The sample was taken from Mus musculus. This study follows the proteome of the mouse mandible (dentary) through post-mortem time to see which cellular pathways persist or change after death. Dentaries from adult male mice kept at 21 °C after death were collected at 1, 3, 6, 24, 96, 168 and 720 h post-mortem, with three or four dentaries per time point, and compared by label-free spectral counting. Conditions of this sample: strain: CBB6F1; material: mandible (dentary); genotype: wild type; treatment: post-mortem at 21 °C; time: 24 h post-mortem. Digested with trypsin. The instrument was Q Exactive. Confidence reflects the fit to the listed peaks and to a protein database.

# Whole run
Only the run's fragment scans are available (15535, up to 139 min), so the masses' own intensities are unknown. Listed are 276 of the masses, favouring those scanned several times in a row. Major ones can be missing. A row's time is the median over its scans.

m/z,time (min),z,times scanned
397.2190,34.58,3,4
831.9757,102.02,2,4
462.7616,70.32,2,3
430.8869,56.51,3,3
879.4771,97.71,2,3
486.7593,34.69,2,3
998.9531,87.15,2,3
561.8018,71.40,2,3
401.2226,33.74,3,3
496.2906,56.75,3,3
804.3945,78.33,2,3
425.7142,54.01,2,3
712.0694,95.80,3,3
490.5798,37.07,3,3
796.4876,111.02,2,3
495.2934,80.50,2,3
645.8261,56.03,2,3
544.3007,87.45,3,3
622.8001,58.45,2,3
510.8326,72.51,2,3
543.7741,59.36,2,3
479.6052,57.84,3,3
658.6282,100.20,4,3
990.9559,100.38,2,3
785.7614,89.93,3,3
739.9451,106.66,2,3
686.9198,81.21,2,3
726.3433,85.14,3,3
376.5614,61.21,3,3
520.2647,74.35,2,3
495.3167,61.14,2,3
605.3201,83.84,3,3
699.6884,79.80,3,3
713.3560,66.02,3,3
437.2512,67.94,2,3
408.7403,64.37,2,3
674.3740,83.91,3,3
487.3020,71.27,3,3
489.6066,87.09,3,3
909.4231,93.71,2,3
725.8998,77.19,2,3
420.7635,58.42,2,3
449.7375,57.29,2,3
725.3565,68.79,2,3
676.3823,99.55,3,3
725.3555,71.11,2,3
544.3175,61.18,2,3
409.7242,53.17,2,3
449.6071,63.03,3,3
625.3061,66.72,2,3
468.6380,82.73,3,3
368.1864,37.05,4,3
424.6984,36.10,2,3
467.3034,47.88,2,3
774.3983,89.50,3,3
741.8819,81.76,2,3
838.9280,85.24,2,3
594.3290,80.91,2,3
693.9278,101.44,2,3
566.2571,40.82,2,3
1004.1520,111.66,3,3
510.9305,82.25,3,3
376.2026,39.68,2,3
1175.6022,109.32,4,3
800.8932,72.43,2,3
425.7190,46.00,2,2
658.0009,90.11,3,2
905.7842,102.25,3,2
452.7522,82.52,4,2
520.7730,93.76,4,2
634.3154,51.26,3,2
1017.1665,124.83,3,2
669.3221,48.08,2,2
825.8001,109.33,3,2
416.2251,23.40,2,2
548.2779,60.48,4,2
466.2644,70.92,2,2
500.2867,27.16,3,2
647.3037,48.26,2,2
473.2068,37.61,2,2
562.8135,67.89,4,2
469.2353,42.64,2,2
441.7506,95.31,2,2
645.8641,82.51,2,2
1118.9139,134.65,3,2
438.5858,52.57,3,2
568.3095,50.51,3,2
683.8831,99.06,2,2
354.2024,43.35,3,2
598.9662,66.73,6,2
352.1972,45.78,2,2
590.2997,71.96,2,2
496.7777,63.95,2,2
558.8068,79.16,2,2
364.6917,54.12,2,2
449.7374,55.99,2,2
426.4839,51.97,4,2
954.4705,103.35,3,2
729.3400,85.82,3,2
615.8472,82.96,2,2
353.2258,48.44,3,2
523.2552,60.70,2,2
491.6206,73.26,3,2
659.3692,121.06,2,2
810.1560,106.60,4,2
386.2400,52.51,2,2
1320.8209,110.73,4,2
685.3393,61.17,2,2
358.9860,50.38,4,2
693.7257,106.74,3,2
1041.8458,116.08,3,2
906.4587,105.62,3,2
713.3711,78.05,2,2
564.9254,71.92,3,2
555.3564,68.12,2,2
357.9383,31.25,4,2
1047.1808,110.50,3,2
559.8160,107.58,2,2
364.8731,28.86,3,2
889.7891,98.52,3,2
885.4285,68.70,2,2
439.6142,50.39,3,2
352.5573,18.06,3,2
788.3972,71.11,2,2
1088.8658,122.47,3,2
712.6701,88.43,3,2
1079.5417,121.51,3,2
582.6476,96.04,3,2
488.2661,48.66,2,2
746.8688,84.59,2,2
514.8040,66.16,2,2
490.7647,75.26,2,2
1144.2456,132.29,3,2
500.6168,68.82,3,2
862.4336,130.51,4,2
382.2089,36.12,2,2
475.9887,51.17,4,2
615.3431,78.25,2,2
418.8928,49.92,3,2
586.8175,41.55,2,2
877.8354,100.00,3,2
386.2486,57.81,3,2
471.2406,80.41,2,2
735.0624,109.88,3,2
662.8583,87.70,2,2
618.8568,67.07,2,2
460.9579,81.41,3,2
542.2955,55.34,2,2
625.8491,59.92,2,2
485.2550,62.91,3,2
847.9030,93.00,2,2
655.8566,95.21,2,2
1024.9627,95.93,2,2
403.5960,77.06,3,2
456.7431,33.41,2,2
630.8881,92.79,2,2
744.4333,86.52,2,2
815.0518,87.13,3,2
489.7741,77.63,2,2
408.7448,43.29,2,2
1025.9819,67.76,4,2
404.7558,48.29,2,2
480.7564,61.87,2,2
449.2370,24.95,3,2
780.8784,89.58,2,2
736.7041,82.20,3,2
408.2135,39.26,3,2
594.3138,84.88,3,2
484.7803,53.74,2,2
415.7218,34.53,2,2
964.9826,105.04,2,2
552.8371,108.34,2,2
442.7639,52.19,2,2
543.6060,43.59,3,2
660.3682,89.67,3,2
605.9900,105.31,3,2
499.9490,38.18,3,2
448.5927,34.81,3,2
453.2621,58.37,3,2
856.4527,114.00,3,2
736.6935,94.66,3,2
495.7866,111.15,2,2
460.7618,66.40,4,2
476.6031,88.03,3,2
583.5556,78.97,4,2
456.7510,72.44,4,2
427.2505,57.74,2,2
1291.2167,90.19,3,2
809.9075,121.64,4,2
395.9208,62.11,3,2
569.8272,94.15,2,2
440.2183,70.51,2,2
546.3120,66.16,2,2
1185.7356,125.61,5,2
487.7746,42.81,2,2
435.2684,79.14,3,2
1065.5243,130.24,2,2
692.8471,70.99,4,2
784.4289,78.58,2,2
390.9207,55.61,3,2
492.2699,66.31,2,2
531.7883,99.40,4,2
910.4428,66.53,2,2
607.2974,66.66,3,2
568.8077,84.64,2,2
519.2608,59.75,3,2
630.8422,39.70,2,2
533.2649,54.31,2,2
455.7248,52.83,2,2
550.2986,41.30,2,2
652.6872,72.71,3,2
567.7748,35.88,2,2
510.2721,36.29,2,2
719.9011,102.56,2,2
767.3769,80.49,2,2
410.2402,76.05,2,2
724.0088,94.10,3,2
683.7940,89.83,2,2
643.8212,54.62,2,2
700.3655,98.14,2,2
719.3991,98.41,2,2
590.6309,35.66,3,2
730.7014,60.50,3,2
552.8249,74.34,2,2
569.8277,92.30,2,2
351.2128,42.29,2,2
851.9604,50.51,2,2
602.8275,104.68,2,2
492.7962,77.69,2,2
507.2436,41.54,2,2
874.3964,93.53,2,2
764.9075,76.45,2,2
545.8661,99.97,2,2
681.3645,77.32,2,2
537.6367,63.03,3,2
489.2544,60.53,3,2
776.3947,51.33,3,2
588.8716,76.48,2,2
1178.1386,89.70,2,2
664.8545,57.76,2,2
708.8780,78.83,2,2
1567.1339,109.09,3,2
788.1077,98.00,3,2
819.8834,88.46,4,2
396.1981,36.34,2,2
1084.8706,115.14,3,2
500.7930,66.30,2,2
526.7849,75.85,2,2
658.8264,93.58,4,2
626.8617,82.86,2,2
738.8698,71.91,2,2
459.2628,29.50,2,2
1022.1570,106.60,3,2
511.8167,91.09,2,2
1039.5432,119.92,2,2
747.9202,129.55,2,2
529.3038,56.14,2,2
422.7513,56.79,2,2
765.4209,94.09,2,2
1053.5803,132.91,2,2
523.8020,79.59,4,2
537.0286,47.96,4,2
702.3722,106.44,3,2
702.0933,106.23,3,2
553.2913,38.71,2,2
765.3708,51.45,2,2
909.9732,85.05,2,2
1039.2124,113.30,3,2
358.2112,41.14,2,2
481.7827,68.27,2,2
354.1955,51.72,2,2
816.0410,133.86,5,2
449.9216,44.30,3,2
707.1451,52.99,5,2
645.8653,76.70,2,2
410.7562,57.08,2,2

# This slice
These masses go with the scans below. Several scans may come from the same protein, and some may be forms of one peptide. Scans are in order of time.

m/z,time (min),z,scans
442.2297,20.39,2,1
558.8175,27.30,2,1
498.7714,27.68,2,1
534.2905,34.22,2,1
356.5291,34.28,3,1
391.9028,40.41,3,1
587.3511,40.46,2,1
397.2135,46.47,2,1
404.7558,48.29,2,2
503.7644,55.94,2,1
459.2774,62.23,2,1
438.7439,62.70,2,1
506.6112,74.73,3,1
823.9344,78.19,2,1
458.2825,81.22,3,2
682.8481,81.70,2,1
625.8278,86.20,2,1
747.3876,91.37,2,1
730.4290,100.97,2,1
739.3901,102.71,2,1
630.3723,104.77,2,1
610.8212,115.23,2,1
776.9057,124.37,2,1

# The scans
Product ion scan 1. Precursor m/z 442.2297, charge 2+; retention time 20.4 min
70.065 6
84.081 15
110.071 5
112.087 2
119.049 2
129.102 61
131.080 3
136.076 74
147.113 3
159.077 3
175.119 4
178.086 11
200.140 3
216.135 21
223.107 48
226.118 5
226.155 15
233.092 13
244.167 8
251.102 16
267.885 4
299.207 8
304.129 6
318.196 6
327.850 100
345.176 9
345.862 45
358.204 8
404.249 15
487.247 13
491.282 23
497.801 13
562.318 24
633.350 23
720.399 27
Fragment matches: 84.081 immonium K-NH3 | 129.102 y(1)-H2O | 131.080 int SA-CO | 136.076 immonium Y | 147.113 y(1) | 159.077 int SA | 216.135 int SK | 223.107 a(2) | 233.092 b(2)-H2O | 251.102 b(2) | 304.129 b(3)-H2O | 345.176 int SKE | 404.249 y(3) | 491.282 y(4) | 562.318 y(5) | 633.350 y(6)
Best match: YSAASKEK (0.99)
Protein: ATP synthase peripheral stalk subunit OSCP, mitochondrial (Atp5po, Q9DB20)

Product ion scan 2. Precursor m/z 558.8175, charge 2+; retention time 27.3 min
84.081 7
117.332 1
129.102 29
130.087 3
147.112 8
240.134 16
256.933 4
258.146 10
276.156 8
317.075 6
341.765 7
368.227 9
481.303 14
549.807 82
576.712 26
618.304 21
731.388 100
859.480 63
Fragment matches: 84.081 immonium K-NH3 | 129.102 y(1)-H2O | 130.087 y(1)-NH3 | 147.112 y(1) | 240.134 b(2)-H2O | 258.146 b(2) | 276.156 y(2) | 368.227 b(3)-H2O | 481.303 b(4)-H2O | 549.807 parent-H2O 2+ | 618.304 y(5) | 731.388 y(6) | 859.480 y(7)
Best match: EKKLDQVEK (0.99)
Protein: ATP synthase peripheral stalk subunit OSCP, mitochondrial (Atp5po, Q9DB20)

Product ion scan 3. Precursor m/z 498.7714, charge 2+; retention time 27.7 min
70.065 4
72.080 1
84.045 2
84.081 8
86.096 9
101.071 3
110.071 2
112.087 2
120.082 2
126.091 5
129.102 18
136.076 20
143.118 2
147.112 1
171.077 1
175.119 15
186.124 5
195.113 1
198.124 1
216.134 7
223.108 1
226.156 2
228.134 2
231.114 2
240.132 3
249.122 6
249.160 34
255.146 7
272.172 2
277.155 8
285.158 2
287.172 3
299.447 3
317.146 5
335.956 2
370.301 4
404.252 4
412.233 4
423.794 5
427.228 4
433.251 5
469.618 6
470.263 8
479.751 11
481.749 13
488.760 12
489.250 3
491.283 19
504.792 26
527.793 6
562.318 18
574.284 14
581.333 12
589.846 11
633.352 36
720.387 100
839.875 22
Relative to scan 1, the neutral mass is about 113.08 Da heavier. Recurring here: scan 1's y(1), y(3), y(4), y(5) and y(6).
Fragment matches: 84.045 immonium E-H2O | 84.081 immonium K-NH3 | 86.096 immonium L/I | 129.102 y(1)-H2O | 136.076 immonium Y | 147.112 y(1) | 198.124 int SK-H2O | 216.134 int SK | 249.160 a(2) | 277.155 b(2) | 287.172 int ASK | 317.146 int SAAS | 404.252 y(3) | 491.283 y(4) | 562.318 y(5) | 633.352 y(6) | 720.387 y(7)
Best match: LYSAASKEK (0.99)
Protein: ATP synthase peripheral stalk subunit OSCP, mitochondrial (Atp5po, Q9DB20)

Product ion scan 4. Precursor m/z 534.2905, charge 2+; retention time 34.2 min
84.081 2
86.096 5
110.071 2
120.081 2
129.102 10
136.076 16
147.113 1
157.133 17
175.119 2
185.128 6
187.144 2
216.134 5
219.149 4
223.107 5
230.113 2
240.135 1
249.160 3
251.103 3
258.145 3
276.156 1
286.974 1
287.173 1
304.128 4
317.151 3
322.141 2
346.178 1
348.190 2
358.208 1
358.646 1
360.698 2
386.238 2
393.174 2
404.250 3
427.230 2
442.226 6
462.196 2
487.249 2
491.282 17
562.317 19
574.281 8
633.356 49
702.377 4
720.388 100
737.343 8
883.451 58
Relative to scan 3, the neutral mass is about 71.04 Da heavier. Shared peaks include scan 3's y(1), y(3), y(4), y(5), y(6) and y(7). Shifted by that mass: that scan's b(2) to 348.190 (b(3) here).
Fragment matches: 84.081 immonium K-NH3 | 86.096 immonium L/I | 129.102 y(1)-H2O | 136.076 immonium Y | 147.113 y(1) | 157.133 a(2) | 185.128 b(2) | 216.134 int SK | 223.107 int YS-CO | 230.113 int SAA | 251.103 int YS | 258.145 y(2)-H2O | 276.156 y(2) | 287.173 int ASK | 304.128 int YSA-H2O | 322.141 int YSA | 348.190 b(3) | 358.208 int AASK | 360.698 y(7) 2+ | 386.238 y(3)-H2O | 393.174 int YSAA | 404.250 y(3) | 442.226 y(8) 2+ | 491.282 y(4) | 562.317 y(5) | 633.356 y(6) | 702.377 y(7)-H2O | 720.388 y(7) | 883.451 y(8)
Best match: ALYSAASKEK (0.99)
Protein: ATP synthase peripheral stalk subunit OSCP, mitochondrial (Atp5po, Q9DB20)

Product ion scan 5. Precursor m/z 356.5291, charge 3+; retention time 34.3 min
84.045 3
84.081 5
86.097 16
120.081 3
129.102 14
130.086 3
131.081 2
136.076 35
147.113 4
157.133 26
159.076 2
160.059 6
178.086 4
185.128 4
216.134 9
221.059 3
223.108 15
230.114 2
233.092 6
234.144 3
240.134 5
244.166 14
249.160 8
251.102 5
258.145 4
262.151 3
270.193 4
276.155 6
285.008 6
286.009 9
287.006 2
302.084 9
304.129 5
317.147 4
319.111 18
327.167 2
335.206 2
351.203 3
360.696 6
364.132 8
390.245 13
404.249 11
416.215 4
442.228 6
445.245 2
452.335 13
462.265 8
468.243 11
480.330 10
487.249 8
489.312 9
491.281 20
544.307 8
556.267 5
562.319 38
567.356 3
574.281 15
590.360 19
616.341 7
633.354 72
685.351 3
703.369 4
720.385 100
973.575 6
Same neutral mass as scan 4, in a different charge state and at about the same time. The peaks in common include that scan's y(2), y(3), y(4), y(5), y(6), y(7), y(7) 2+ and y(8) 2+.
Fragment matches: 84.045 immonium E-H2O | 84.081 immonium K-NH3 | 86.097 immonium L/I | 129.102 y(1)-H2O | 130.086 y(1)-NH3 | 131.081 int SA-CO | 136.076 immonium Y | 147.113 y(1) | 157.133 a(2) | 159.076 int SA | 185.128 b(2) | 216.134 int SK | 223.108 int YS-CO | 230.114 int SAA | 233.092 int YS-H2O | 251.102 int YS | 258.145 y(2)-H2O | 276.155 y(2) | 317.147 int SAAS | 360.696 y(7) 2+ | 404.249 y(3) | 416.215 int ASKE | 442.228 y(8) 2+ | 491.281 y(4) | 544.307 y(5)-H2O | 562.319 y(5) | 633.354 y(6) | 720.385 y(7)
Best match: ALYSAASKEK (0.99)
Protein: ATP synthase peripheral stalk subunit OSCP, mitochondrial (Atp5po, Q9DB20)

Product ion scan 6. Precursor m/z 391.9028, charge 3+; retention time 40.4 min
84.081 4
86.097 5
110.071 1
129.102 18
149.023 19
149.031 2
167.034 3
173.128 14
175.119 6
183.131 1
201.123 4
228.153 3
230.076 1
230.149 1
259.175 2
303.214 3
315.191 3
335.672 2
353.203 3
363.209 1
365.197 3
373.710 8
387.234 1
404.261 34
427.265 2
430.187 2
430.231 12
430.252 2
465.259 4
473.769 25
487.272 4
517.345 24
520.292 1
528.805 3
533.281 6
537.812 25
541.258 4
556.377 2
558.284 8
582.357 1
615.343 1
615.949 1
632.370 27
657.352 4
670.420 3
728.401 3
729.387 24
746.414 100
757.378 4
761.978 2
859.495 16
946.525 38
Fragment matches: 84.081 immonium K-NH3 | 86.097 immonium L/I | 173.128 int SL-CO | 175.119 y(1) | 201.123 int SL | 230.076 int ND | 230.149 int TK | 259.175 y(4) 2+ | 303.214 y(2) | 365.197 y(6)-NH3 2+ | 373.710 y(6) 2+ | 387.234 y(3)-NH3 | 404.261 y(3) | 430.252 y(7) 2+ | 465.259 y(8)-NH3 2+ | 473.769 y(8) 2+ | 517.345 y(4) | 528.805 y(9)-H2O 2+ | 537.812 y(9) 2+ | 615.343 y(5)-NH3 | 632.370 y(5) | 657.352 b(6) | 728.401 y(6)-H2O | 729.387 y(6)-NH3 | 746.414 y(6) | 859.495 y(7) | 946.525 y(8)
Best match: VKSLNDITKR (0.99)
Protein: ATP synthase peripheral stalk subunit OSCP, mitochondrial (Atp5po, Q9DB20)

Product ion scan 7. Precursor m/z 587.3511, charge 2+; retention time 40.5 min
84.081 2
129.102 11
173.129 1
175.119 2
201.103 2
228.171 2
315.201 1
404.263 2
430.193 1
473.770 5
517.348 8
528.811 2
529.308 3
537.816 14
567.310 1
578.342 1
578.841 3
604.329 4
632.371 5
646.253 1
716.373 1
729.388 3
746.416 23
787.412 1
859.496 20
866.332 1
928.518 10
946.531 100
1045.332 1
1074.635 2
Same neutral mass as scan 6, in a different charge state and at about the same time. Shared peaks include scan 6's y(3), y(4), y(5), y(6), y(7), y(8), y(8) 2+ and y(9) 2+.
Fragment matches: 84.081 immonium K-NH3 | 175.119 y(1) | 228.171 b(2) | 315.201 b(3) | 404.263 y(3) | 430.193 int SLND | 473.770 y(8) 2+ | 517.348 y(4) | 528.811 y(9)-H2O 2+ | 529.308 y(9)-NH3 2+ | 537.816 y(9) 2+ | 578.342 parent-H2O 2+ | 578.841 parent-NH3 2+ | 632.371 y(5) | 729.388 y(6)-NH3 | 746.416 y(6) | 859.496 y(7) | 928.518 y(8)-H2O | 946.531 y(8) | 1074.635 y(9)
Best match: VKSLNDITKR (0.99)
Protein: ATP synthase peripheral stalk subunit OSCP, mitochondrial (Atp5po, Q9DB20)

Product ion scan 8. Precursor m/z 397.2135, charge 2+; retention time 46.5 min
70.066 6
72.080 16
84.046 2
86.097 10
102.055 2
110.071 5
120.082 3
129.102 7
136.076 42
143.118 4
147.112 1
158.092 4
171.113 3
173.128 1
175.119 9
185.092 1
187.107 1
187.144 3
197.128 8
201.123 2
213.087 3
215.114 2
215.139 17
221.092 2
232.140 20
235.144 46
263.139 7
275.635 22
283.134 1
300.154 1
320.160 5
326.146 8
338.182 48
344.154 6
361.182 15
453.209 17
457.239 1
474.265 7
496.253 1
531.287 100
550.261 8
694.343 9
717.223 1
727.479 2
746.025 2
Fragment matches: 72.080 immonium V | 84.046 immonium E-H2O | 86.097 immonium L/I | 102.055 immonium E | 136.076 immonium Y | 143.118 int GI-CO | 158.092 y(1)-NH3 | 171.113 int GI | 175.119 y(1) | 215.114 y(2)-NH3 | 221.092 int YG | 232.140 y(2) | 235.144 a(2) | 263.139 b(2) | 300.154 int GIE | 320.160 b(3) | 344.154 y(3)-NH3 | 361.182 y(3) | 457.239 y(4)-NH3 | 474.265 y(4) | 531.287 y(5)
Best match: VYGIEGR (0.99)
Protein: ATP synthase peripheral stalk subunit OSCP, mitochondrial (Atp5po, Q9DB20)

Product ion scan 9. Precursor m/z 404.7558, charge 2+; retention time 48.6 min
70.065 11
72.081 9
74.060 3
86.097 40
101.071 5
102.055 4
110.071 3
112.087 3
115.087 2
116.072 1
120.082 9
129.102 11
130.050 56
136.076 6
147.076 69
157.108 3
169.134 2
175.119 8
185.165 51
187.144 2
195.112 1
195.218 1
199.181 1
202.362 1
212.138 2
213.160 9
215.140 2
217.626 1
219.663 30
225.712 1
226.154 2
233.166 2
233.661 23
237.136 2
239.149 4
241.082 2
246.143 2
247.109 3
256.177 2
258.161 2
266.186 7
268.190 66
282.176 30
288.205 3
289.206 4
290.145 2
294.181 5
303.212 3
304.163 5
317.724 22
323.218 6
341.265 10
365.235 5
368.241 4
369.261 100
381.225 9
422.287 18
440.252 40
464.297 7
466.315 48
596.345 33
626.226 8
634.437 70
Fragment matches: 70.065 immonium P | 72.081 immonium V | 86.097 immonium L/I | 101.071 immonium Q | 112.087 immonium R-NH3 | 130.050 y(1)-NH3 | 147.076 y(1) | 185.165 a(2) | 195.112 int PP | 213.160 b(2) | 233.661 b(4) 2+ | 246.143 y(2) | 256.177 int VR | 294.181 int PPV | 341.265 a(3) | 369.261 b(3) | 440.252 y(4) | 466.315 b(4) | 596.345 y(5)
Best match: LVRPPVQ (0.75); alternatively another sequence or form (0.25)
Protein: ATP synthase peripheral stalk subunit OSCP, mitochondrial (Atp5po, Q9DB20), if the peptide is right

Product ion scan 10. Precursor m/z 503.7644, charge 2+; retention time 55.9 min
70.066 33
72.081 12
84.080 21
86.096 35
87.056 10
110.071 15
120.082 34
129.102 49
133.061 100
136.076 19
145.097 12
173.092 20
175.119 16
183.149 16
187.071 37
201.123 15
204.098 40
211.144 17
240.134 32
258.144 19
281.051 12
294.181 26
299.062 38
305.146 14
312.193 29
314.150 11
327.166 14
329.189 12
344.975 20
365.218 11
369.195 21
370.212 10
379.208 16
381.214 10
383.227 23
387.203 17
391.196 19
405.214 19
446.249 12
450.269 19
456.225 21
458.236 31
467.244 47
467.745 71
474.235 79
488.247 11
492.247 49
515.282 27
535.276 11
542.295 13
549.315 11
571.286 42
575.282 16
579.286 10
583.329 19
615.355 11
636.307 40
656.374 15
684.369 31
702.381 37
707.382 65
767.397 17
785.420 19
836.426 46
Fragment matches: 70.066 immonium P | 84.080 immonium K-NH3 | 86.096 immonium L/I | 87.056 immonium N | 120.082 immonium F | 133.061 y(1) | 145.097 int TA-CO | 173.092 int TA | 183.149 int PL-CO | 187.071 y(2)-NH3 | 204.098 y(2) | 211.144 int PL | 240.134 b(2)-H2O | 258.144 b(2) | 294.181 int PLT-H2O | 305.146 y(3) | 312.193 int PLT | 383.227 int PLTA | 387.203 b(3)-H2O | 405.214 b(3) | 474.235 b(4)-H2O | 492.247 b(4) | 515.282 y(5) | 571.286 b(5)-H2O | 684.369 b(6)-H2O | 702.381 b(6) | 785.420 b(7)-H2O
Best match: EKFSPLTAN (0.99)
Protein: ATP synthase peripheral stalk subunit OSCP, mitochondrial (Atp5po, Q9DB20)

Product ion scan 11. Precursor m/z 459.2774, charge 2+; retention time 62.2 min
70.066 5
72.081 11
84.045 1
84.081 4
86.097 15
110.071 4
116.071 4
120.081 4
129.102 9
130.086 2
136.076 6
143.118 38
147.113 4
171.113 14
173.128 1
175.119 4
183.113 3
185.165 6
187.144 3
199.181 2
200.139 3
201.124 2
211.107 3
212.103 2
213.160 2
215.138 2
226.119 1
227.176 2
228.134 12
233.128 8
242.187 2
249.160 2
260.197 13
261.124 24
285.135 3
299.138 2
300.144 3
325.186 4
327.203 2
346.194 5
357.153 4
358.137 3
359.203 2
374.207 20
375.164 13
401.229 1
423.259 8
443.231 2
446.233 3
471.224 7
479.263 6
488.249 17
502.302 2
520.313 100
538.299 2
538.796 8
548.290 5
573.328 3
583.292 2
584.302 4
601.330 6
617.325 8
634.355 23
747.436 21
Fragment matches: 70.066 immonium P | 72.081 immonium V | 84.081 immonium K-NH3 | 86.097 immonium L/I | 129.102 y(1)-H2O | 130.086 y(1)-NH3 | 136.076 immonium Y | 143.118 a(2) | 147.113 y(1) | 171.113 b(2) | 185.165 int VL-CO | 200.139 int LN-CO | 212.103 int NP | 213.160 int VL | 228.134 int LN | 233.128 int PY-CO | 242.187 y(2)-H2O | 260.197 y(2) | 261.124 int PY | 325.186 int LNP | 327.203 int VLN | 374.207 int PYI | 375.164 int NPY | 423.259 y(3) | 488.249 int LNPY | 502.302 y(4)-H2O | 520.313 y(4) | 617.325 y(5)-NH3 | 634.355 y(5) | 747.436 y(6)
Best match: AVLNPYIK (0.99)
Protein: ATP synthase peripheral stalk subunit OSCP, mitochondrial (Atp5po, Q9DB20)

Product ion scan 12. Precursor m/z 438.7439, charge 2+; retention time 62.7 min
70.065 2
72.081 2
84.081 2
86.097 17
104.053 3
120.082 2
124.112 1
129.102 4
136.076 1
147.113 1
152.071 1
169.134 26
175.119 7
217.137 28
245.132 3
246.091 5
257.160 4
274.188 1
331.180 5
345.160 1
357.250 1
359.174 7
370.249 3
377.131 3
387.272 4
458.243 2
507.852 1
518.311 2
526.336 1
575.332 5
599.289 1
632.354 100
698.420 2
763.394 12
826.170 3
Fragment matches: 72.081 immonium V | 86.097 immonium L/I | 104.053 immonium M | 175.119 y(1) | 217.137 a(2) | 245.132 b(2) | 246.091 int MGG | 257.160 y(2)-NH3 | 274.188 y(2) | 331.180 a(4) | 359.174 b(4) | 370.249 y(3)-NH3 | 377.131 int MGGM | 387.272 y(3) | 518.311 y(4) | 575.332 y(5) | 632.354 y(6) | 763.394 y(7)
Best match: IMGGMIVR (0.99)
Protein: ATP synthase peripheral stalk subunit OSCP, mitochondrial (Atp5po, Q9DB20)

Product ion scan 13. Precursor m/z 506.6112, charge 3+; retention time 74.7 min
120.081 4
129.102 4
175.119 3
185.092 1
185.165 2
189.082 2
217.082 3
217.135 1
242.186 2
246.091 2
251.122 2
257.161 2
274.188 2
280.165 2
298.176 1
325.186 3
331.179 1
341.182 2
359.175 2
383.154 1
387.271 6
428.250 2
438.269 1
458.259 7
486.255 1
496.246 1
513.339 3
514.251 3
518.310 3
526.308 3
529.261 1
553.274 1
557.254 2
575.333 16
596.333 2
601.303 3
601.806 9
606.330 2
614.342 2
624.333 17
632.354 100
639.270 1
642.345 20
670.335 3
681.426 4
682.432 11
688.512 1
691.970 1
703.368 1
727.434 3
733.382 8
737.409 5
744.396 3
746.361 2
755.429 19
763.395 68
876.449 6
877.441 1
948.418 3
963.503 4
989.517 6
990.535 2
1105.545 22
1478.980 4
Compared with scan 12, this peptide measures about 641.34 Da heavier. Recurring here: that scan's y(1), y(2), y(3), y(4), y(5), y(6) and y(7).
Fragment matches: 175.119 y(1) | 185.092 int PS | 217.082 int TD | 242.186 b(2) | 246.091 int MGG | 257.161 y(2)-NH3 | 274.188 y(2) | 280.165 int PSI-H2O | 298.176 int PSI | 359.175 int IMGG | 387.271 y(3) | 458.259 b(4) | 518.310 y(4) | 575.333 y(5) | 624.333 b(6)-H2O | 632.354 y(6) | 642.345 b(6) | 727.434 a(7) | 746.361 y(7)-NH3 | 755.429 b(7) | 763.395 y(7) | 963.503 y(9)
Best match: IKTDPSIMGGMIVR (0.99)
Protein: ATP synthase peripheral stalk subunit OSCP, mitochondrial (Atp5po, Q9DB20)

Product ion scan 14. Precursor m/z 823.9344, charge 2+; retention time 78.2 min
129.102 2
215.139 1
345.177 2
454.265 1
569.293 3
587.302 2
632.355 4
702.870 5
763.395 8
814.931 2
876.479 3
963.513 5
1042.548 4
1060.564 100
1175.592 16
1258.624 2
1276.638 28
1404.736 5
Against scan 13, this peptide measures about 129.04 Da heavier. Recurring here: scan 13's y(6), y(7) and y(9). Moved by the same mass: that scan's b(4) to 587.302 (b(5) here).
Fragment matches: 215.139 a(2) | 345.177 int KTD | 454.265 b(4)-H2O | 569.293 b(5)-H2O | 587.302 b(5) | 632.355 y(6) | 702.870 y(13) 2+ | 763.395 y(7) | 814.931 parent-H2O 2+ | 876.479 y(8) | 963.513 y(9) | 1042.548 y(10)-H2O | 1060.564 y(10) | 1175.592 y(11) | 1258.624 y(12)-H2O | 1276.638 y(12) | 1404.736 y(13)
Best match: EIKTDPSIMGGMIVR (0.99)
Protein: ATP synthase peripheral stalk subunit OSCP, mitochondrial (Atp5po, Q9DB20)

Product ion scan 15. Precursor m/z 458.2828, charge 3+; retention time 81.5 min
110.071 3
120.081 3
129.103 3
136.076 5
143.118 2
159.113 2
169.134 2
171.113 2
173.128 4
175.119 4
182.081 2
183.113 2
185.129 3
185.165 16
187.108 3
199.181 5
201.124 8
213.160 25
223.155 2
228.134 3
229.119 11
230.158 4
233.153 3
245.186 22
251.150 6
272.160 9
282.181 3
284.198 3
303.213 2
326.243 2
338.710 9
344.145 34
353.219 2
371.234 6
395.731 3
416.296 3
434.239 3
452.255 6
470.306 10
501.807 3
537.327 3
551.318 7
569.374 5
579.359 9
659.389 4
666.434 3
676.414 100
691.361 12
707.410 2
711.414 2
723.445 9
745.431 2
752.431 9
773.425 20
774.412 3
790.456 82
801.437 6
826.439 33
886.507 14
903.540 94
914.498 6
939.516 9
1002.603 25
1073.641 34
Fragment matches: 136.076 immonium Y | 143.118 int AV-CO | 159.113 a(2) | 171.113 int AV | 173.128 int SL-CO | 175.119 y(1) | 183.113 int SL-H2O | 185.129 int LA | 185.165 int VL-CO | 187.108 b(2) | 201.124 int SL | 213.160 int VL | 228.134 int LN | 272.160 int SLA | 282.181 b(3)-H2O | 284.198 int LAV | 303.213 y(2) | 338.710 y(5) 2+ | 353.219 b(4)-H2O | 371.234 b(4) | 395.731 y(6) 2+ | 416.296 y(3) | 501.807 y(8) 2+ | 537.327 y(9) 2+ | 579.359 y(4) | 659.389 y(5)-NH3 | 676.414 y(5) | 773.425 y(6)-NH3 | 790.456 y(6) | 886.507 y(7)-NH3 | 903.540 y(7) | 1002.603 y(8) | 1073.641 y(9)
Best match: VSLAVLNPYIKR (0.99)
Protein: ATP synthase peripheral stalk subunit OSCP, mitochondrial (Atp5po, Q9DB20)

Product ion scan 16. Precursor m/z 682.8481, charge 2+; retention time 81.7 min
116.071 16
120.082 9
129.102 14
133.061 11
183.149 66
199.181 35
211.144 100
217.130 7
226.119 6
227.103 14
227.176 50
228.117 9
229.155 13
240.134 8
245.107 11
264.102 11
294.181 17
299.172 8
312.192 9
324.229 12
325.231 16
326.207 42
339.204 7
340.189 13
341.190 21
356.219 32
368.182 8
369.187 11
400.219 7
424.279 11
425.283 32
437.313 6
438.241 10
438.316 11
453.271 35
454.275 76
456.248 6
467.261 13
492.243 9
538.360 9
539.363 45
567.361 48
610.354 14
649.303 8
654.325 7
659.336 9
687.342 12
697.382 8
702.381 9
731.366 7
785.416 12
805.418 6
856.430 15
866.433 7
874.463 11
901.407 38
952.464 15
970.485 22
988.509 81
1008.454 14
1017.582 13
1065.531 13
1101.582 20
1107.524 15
Compared with scan 10, this peptide measures about 358.17 Da heavier. Recurring here: scan 10's b(4), b(6) and y(1).
Fragment matches: 120.082 immonium F | 133.061 y(1) | 240.134 b(2)-H2O | 264.102 y(2) | 492.243 b(4) | 702.381 b(6) | 785.416 b(7)-H2O | 856.430 y(8)-NH3 | 874.463 b(8) | 970.485 b(9)-H2O | 988.509 b(9) | 1101.582 b(10)
Best match: EKFSPLTANLMN (0.99)
Protein: ATP synthase peripheral stalk subunit OSCP, mitochondrial (Atp5po, Q9DB20)

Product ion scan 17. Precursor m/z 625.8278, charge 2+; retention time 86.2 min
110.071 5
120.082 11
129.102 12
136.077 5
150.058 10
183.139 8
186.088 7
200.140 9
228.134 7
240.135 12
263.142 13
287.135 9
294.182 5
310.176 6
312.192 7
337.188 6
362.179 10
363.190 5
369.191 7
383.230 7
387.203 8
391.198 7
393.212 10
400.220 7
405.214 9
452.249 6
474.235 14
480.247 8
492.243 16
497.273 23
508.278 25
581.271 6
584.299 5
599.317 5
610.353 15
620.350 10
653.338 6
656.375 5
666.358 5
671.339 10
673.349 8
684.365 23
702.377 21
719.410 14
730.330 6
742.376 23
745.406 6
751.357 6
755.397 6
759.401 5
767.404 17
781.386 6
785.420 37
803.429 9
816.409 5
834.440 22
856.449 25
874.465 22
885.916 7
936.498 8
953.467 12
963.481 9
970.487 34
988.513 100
Compared with scan 16, the neutral mass is about 114.04 Da lighter. Shared peaks include scan 16's b(4), b(6), b(8) and b(9). Moved by the same mass: that scan's y(2) to 150.058 (y(1) here).
Fragment matches: 120.082 immonium F | 150.058 y(1) | 186.088 int AN | 200.140 int NL-CO | 228.134 int NL | 240.135 b(2)-H2O | 263.142 y(2) | 287.135 int TAN | 294.182 int PLT-H2O | 312.192 int PLT | 383.230 int PLTA | 387.203 b(3)-H2O | 393.212 b(7)-H2O 2+ | 400.220 int LTAN | 405.214 b(3) | 474.235 b(4)-H2O | 492.243 b(4) | 497.273 int PLTAN | 610.353 int PLTANL | 684.365 b(6)-H2O | 702.377 b(6) | 742.376 y(7)-NH3 | 759.401 y(7) | 785.420 b(7)-H2O | 803.429 b(7) | 856.449 b(8)-H2O | 874.465 b(8) | 970.487 b(9)-H2O | 988.513 b(9)
Best match: EKFSPLTANLM (0.99)
Protein: ATP synthase peripheral stalk subunit OSCP, mitochondrial (Atp5po, Q9DB20)

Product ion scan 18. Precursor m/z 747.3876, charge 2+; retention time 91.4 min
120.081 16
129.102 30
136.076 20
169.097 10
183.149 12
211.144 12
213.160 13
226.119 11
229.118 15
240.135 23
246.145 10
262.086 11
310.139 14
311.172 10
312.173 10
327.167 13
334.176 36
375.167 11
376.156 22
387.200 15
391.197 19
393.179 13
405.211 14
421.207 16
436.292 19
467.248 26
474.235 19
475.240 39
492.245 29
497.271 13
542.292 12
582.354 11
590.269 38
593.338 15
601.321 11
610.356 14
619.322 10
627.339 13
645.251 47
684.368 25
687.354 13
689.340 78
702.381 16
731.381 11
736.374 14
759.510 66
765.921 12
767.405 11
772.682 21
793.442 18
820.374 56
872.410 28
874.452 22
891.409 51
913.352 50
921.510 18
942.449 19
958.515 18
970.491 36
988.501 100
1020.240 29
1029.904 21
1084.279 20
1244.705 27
Against scan 16, this peptide measures about 129.08 Da heavier. Recurring here: scan 16's b(4), b(6), b(8) and b(9). Shifted by that mass: that scan's y(2) to 393.179 (y(3) here).
Fragment matches: 120.081 immonium F | 229.118 y(2)-NH3 | 240.135 b(2)-H2O | 246.145 y(2) | 375.167 y(3)-H2O | 376.156 y(3)-NH3 | 387.200 b(3)-H2O | 393.179 y(3) | 405.211 b(3) | 474.235 b(4)-H2O | 492.245 b(4) | 497.271 int PLTAN | 542.292 b(10)-H2O 2+ | 610.356 int PLTANL | 684.368 b(6)-H2O | 702.381 b(6) | 874.452 b(8) | 970.491 b(9)-H2O | 988.501 b(9)
Best match: EKFSPLTANLM(ox)NL (0.99)
Protein: ATP synthase peripheral stalk subunit OSCP, mitochondrial (Atp5po, Q9DB20)

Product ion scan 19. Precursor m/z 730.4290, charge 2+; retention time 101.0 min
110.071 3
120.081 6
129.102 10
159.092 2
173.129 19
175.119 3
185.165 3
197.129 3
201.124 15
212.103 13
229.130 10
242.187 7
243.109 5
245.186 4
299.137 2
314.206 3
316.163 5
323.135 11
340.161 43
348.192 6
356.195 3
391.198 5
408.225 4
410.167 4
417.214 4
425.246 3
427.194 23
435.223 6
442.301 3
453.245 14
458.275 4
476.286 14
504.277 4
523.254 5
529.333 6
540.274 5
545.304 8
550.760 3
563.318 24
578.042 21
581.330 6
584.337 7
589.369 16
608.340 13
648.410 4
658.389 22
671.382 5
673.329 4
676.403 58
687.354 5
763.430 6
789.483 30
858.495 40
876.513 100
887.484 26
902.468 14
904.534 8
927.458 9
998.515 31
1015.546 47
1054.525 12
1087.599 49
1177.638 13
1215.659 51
Fragment matches: 120.081 immonium F | 173.129 a(2) | 201.124 b(2) | 212.103 int PN | 242.187 int LK | 243.109 int NQ | 245.186 y(2) | 299.137 int SPN | 314.206 b(3) | 340.161 int PNQ | 348.192 int SFL | 427.194 int SPNQ | 435.223 int SFLS | 442.301 b(4) | 453.245 int PNQI | 476.286 int LKSF | 529.333 b(5) | 584.337 y(5) | 608.340 b(11) 2+ | 648.410 a(6) | 658.389 b(6)-H2O | 676.403 b(6) | 789.483 b(7) | 858.495 b(8)-H2O | 876.513 b(8) | 1087.599 b(10) | 1215.659 b(11)
Best match: TVLKSFLSPNQIL (0.99)
Protein: ATP synthase peripheral stalk subunit OSCP, mitochondrial (Atp5po, Q9DB20)

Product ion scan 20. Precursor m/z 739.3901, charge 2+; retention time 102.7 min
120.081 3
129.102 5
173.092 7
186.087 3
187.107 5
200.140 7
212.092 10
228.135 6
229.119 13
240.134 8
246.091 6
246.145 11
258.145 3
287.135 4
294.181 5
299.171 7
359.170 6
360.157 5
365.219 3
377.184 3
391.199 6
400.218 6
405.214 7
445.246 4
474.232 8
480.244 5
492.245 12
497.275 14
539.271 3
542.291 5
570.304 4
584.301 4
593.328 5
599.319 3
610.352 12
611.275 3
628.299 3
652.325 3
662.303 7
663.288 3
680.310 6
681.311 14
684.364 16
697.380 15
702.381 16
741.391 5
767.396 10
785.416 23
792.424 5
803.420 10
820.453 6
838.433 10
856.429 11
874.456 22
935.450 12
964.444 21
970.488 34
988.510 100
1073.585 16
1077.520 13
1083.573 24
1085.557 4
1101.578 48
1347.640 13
Against scan 18, this peptide measures about 16.00 Da lighter. The peaks in common include that scan's b(3), b(4), b(6), b(8), b(9) and y(2). Shifted by that mass: that scan's y(3) to 377.184.
Fragment matches: 120.081 immonium F | 173.092 int TA | 186.087 int AN | 228.135 y(2)-H2O | 229.119 y(2)-NH3 | 240.134 b(2)-H2O | 246.091 int MN | 246.145 y(2) | 258.145 b(2) | 287.135 int TAN | 299.171 int ANL | 360.157 y(3)-NH3 | 377.184 y(3) | 400.218 int LTAN | 405.214 b(3) | 445.246 int FSPL | 474.232 b(4)-H2O | 492.245 b(4) | 542.291 b(10)-H2O 2+ | 610.352 int PLTANL | 684.364 b(6)-H2O | 702.381 b(6) | 785.416 b(7)-H2O | 803.420 b(7) | 874.456 b(8) | 970.488 b(9)-H2O | 988.510 b(9) | 1073.585 y(10) | 1083.573 b(10)-H2O | 1101.578 b(10)
Best match: EKFSPLTANLMNL (0.99)
Protein: ATP synthase peripheral stalk subunit OSCP, mitochondrial (Atp5po, Q9DB20)

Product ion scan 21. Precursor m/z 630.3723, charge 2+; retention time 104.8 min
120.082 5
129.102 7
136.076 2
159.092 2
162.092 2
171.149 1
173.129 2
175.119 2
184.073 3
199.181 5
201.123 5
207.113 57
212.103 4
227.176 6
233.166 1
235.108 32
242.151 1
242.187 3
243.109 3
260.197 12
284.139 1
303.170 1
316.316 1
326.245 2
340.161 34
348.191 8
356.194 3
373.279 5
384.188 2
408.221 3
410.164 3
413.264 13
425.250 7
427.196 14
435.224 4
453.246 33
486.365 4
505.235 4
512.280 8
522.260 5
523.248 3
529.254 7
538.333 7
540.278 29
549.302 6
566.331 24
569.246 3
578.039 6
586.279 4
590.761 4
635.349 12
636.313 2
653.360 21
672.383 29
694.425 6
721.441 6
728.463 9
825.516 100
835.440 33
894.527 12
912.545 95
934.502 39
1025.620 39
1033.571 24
Fragment matches: 120.082 immonium F | 173.129 int LS-CO | 199.181 int IL-CO | 201.123 int LS | 207.113 a(2) | 212.103 int PN | 227.176 int IL | 235.108 b(2) | 242.151 int QI | 242.187 y(2)-H2O | 243.109 int NQ | 260.197 y(2) | 340.161 int PNQ | 348.191 b(3) | 356.194 int NQI | 373.279 y(3) | 413.264 y(7) 2+ | 427.196 int SPNQ | 435.224 b(4) | 453.246 int PNQI | 486.365 y(4) | 566.331 int PNQIL | 694.425 int PNQILK | 728.463 y(6) | 825.516 y(7) | 894.527 y(8)-H2O | 912.545 y(8) | 1025.620 y(9)
Best match: SFLSPNQILKL (0.99)
Protein: ATP synthase peripheral stalk subunit OSCP, mitochondrial (Atp5po, Q9DB20)

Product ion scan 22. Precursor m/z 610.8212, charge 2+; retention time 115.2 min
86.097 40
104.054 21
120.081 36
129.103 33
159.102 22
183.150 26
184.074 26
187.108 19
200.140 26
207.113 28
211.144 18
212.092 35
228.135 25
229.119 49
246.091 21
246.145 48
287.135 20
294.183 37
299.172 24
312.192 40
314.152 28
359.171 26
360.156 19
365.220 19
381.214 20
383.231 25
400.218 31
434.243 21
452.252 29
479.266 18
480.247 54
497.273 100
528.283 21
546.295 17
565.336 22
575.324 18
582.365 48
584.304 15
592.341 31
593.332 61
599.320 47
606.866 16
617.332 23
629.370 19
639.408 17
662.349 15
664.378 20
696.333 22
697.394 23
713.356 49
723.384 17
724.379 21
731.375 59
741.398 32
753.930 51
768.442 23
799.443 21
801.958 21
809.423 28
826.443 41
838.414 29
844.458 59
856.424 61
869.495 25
Compared with scan 20, the neutral mass is about 257.14 Da lighter. Shared peaks include scan 20's y(2). Moved by the same mass: scan 20's b(7) to 546.295 (b(5) here), b(8) to 617.332 (b(6) here), b(9) to 731.375 (b(7) here), b(10) to 844.458 (b(8) here).
Fragment matches: 86.097 immonium L/I | 104.054 immonium M | 120.081 immonium F | 207.113 a(2) | 228.135 y(2)-H2O | 229.119 y(2)-NH3 | 246.145 y(2) | 287.135 int TAN | 294.183 int PLT-H2O | 299.172 int ANL | 312.192 int PLT | 314.152 b(3)-H2O | 360.156 y(3)-NH3 | 383.231 int PLTA | 400.218 int LTAN | 497.273 int PLTAN | 528.283 b(5)-H2O | 546.295 b(5) | 599.320 b(6)-H2O | 617.332 b(6) | 731.375 b(7) | 826.443 b(8)-H2O | 844.458 b(8)
Best match: FSPLTANLMNL (0.99)
Protein: ATP synthase peripheral stalk subunit OSCP, mitochondrial (Atp5po, Q9DB20)

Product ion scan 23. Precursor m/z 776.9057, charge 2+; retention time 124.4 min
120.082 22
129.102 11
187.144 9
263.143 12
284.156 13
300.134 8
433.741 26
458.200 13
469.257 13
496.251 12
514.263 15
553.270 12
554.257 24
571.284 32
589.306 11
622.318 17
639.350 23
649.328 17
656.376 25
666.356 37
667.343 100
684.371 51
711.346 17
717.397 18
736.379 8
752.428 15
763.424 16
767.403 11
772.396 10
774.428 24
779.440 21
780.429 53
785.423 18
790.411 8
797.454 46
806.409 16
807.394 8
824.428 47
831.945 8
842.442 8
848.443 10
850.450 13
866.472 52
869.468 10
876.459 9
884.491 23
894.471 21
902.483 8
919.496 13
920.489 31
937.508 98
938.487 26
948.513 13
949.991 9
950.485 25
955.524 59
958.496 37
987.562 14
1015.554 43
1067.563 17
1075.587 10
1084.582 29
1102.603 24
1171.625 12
Fragment matches: 120.082 immonium F | 263.143 y(2) | 496.251 b(5)-H2O | 514.263 b(5) | 553.270 b(6)-H2O | 554.257 b(6)-NH3 | 571.284 b(6) | 656.376 a(7) | 666.356 b(7)-H2O | 667.343 b(7)-NH3 | 684.371 b(7) | 779.440 b(8)-H2O | 780.429 b(8)-NH3 | 797.454 b(8) | 866.472 b(9)-H2O | 884.491 b(9) | 937.508 b(10)-H2O | 938.487 b(10)-NH3 | 955.524 b(10) | 1084.582 b(11)-H2O | 1102.603 b(11) | 1171.625 b(12)-H2O
Best match: LGNTQGIISAFSTIM (0.99)
Protein: ATP synthase peripheral stalk subunit OSCP, mitochondrial (Atp5po, Q9DB20)

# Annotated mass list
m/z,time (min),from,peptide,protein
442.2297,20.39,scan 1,YSAASKEK,Atp5po
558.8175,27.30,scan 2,EKKLDQVEK,Atp5po
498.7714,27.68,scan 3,LYSAASKEK,Atp5po
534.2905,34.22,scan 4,ALYSAASKEK,Atp5po
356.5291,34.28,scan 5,ALYSAASKEK,Atp5po
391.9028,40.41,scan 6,VKSLNDITKR,Atp5po
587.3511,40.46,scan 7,VKSLNDITKR,Atp5po
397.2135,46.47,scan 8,VYGIEGR,Atp5po
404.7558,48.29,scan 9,LVRPPVQ (uncertain),"Atp5po, if the peptide is right"
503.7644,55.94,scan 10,EKFSPLTAN,Atp5po
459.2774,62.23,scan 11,AVLNPYIK,Atp5po
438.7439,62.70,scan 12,IMGGMIVR,Atp5po
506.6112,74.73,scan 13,IKTDPSIMGGMIVR,Atp5po
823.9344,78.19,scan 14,EIKTDPSIMGGMIVR,Atp5po
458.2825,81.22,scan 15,VSLAVLNPYIKR,Atp5po
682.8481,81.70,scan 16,EKFSPLTANLMN,Atp5po
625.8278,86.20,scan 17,EKFSPLTANLM,Atp5po
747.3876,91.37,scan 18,EKFSPLTANLM(ox)NL,Atp5po
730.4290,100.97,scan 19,TVLKSFLSPNQIL,Atp5po
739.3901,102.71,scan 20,EKFSPLTANLMNL,Atp5po
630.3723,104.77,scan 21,SFLSPNQILKL,Atp5po
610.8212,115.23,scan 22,FSPLTANLMNL,Atp5po
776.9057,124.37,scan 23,LGNTQGIISAFSTIM,Atp5po

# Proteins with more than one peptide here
- Scans 1, 2, 3, 4, 5, 6, 7, 8, 10, 11, 12, 13, 14, 15, 16, 17, 18, 19, 20, 21, 22 and 23: 19 peptides of ATP synthase peripheral stalk subunit OSCP, mitochondrial (Atp5po, Q9DB20). These scans cover residues 34-40, 44-60, 74-85, 89-111, 118-132 and 159-188 of its 213 residues. Scan 9 may belong here too.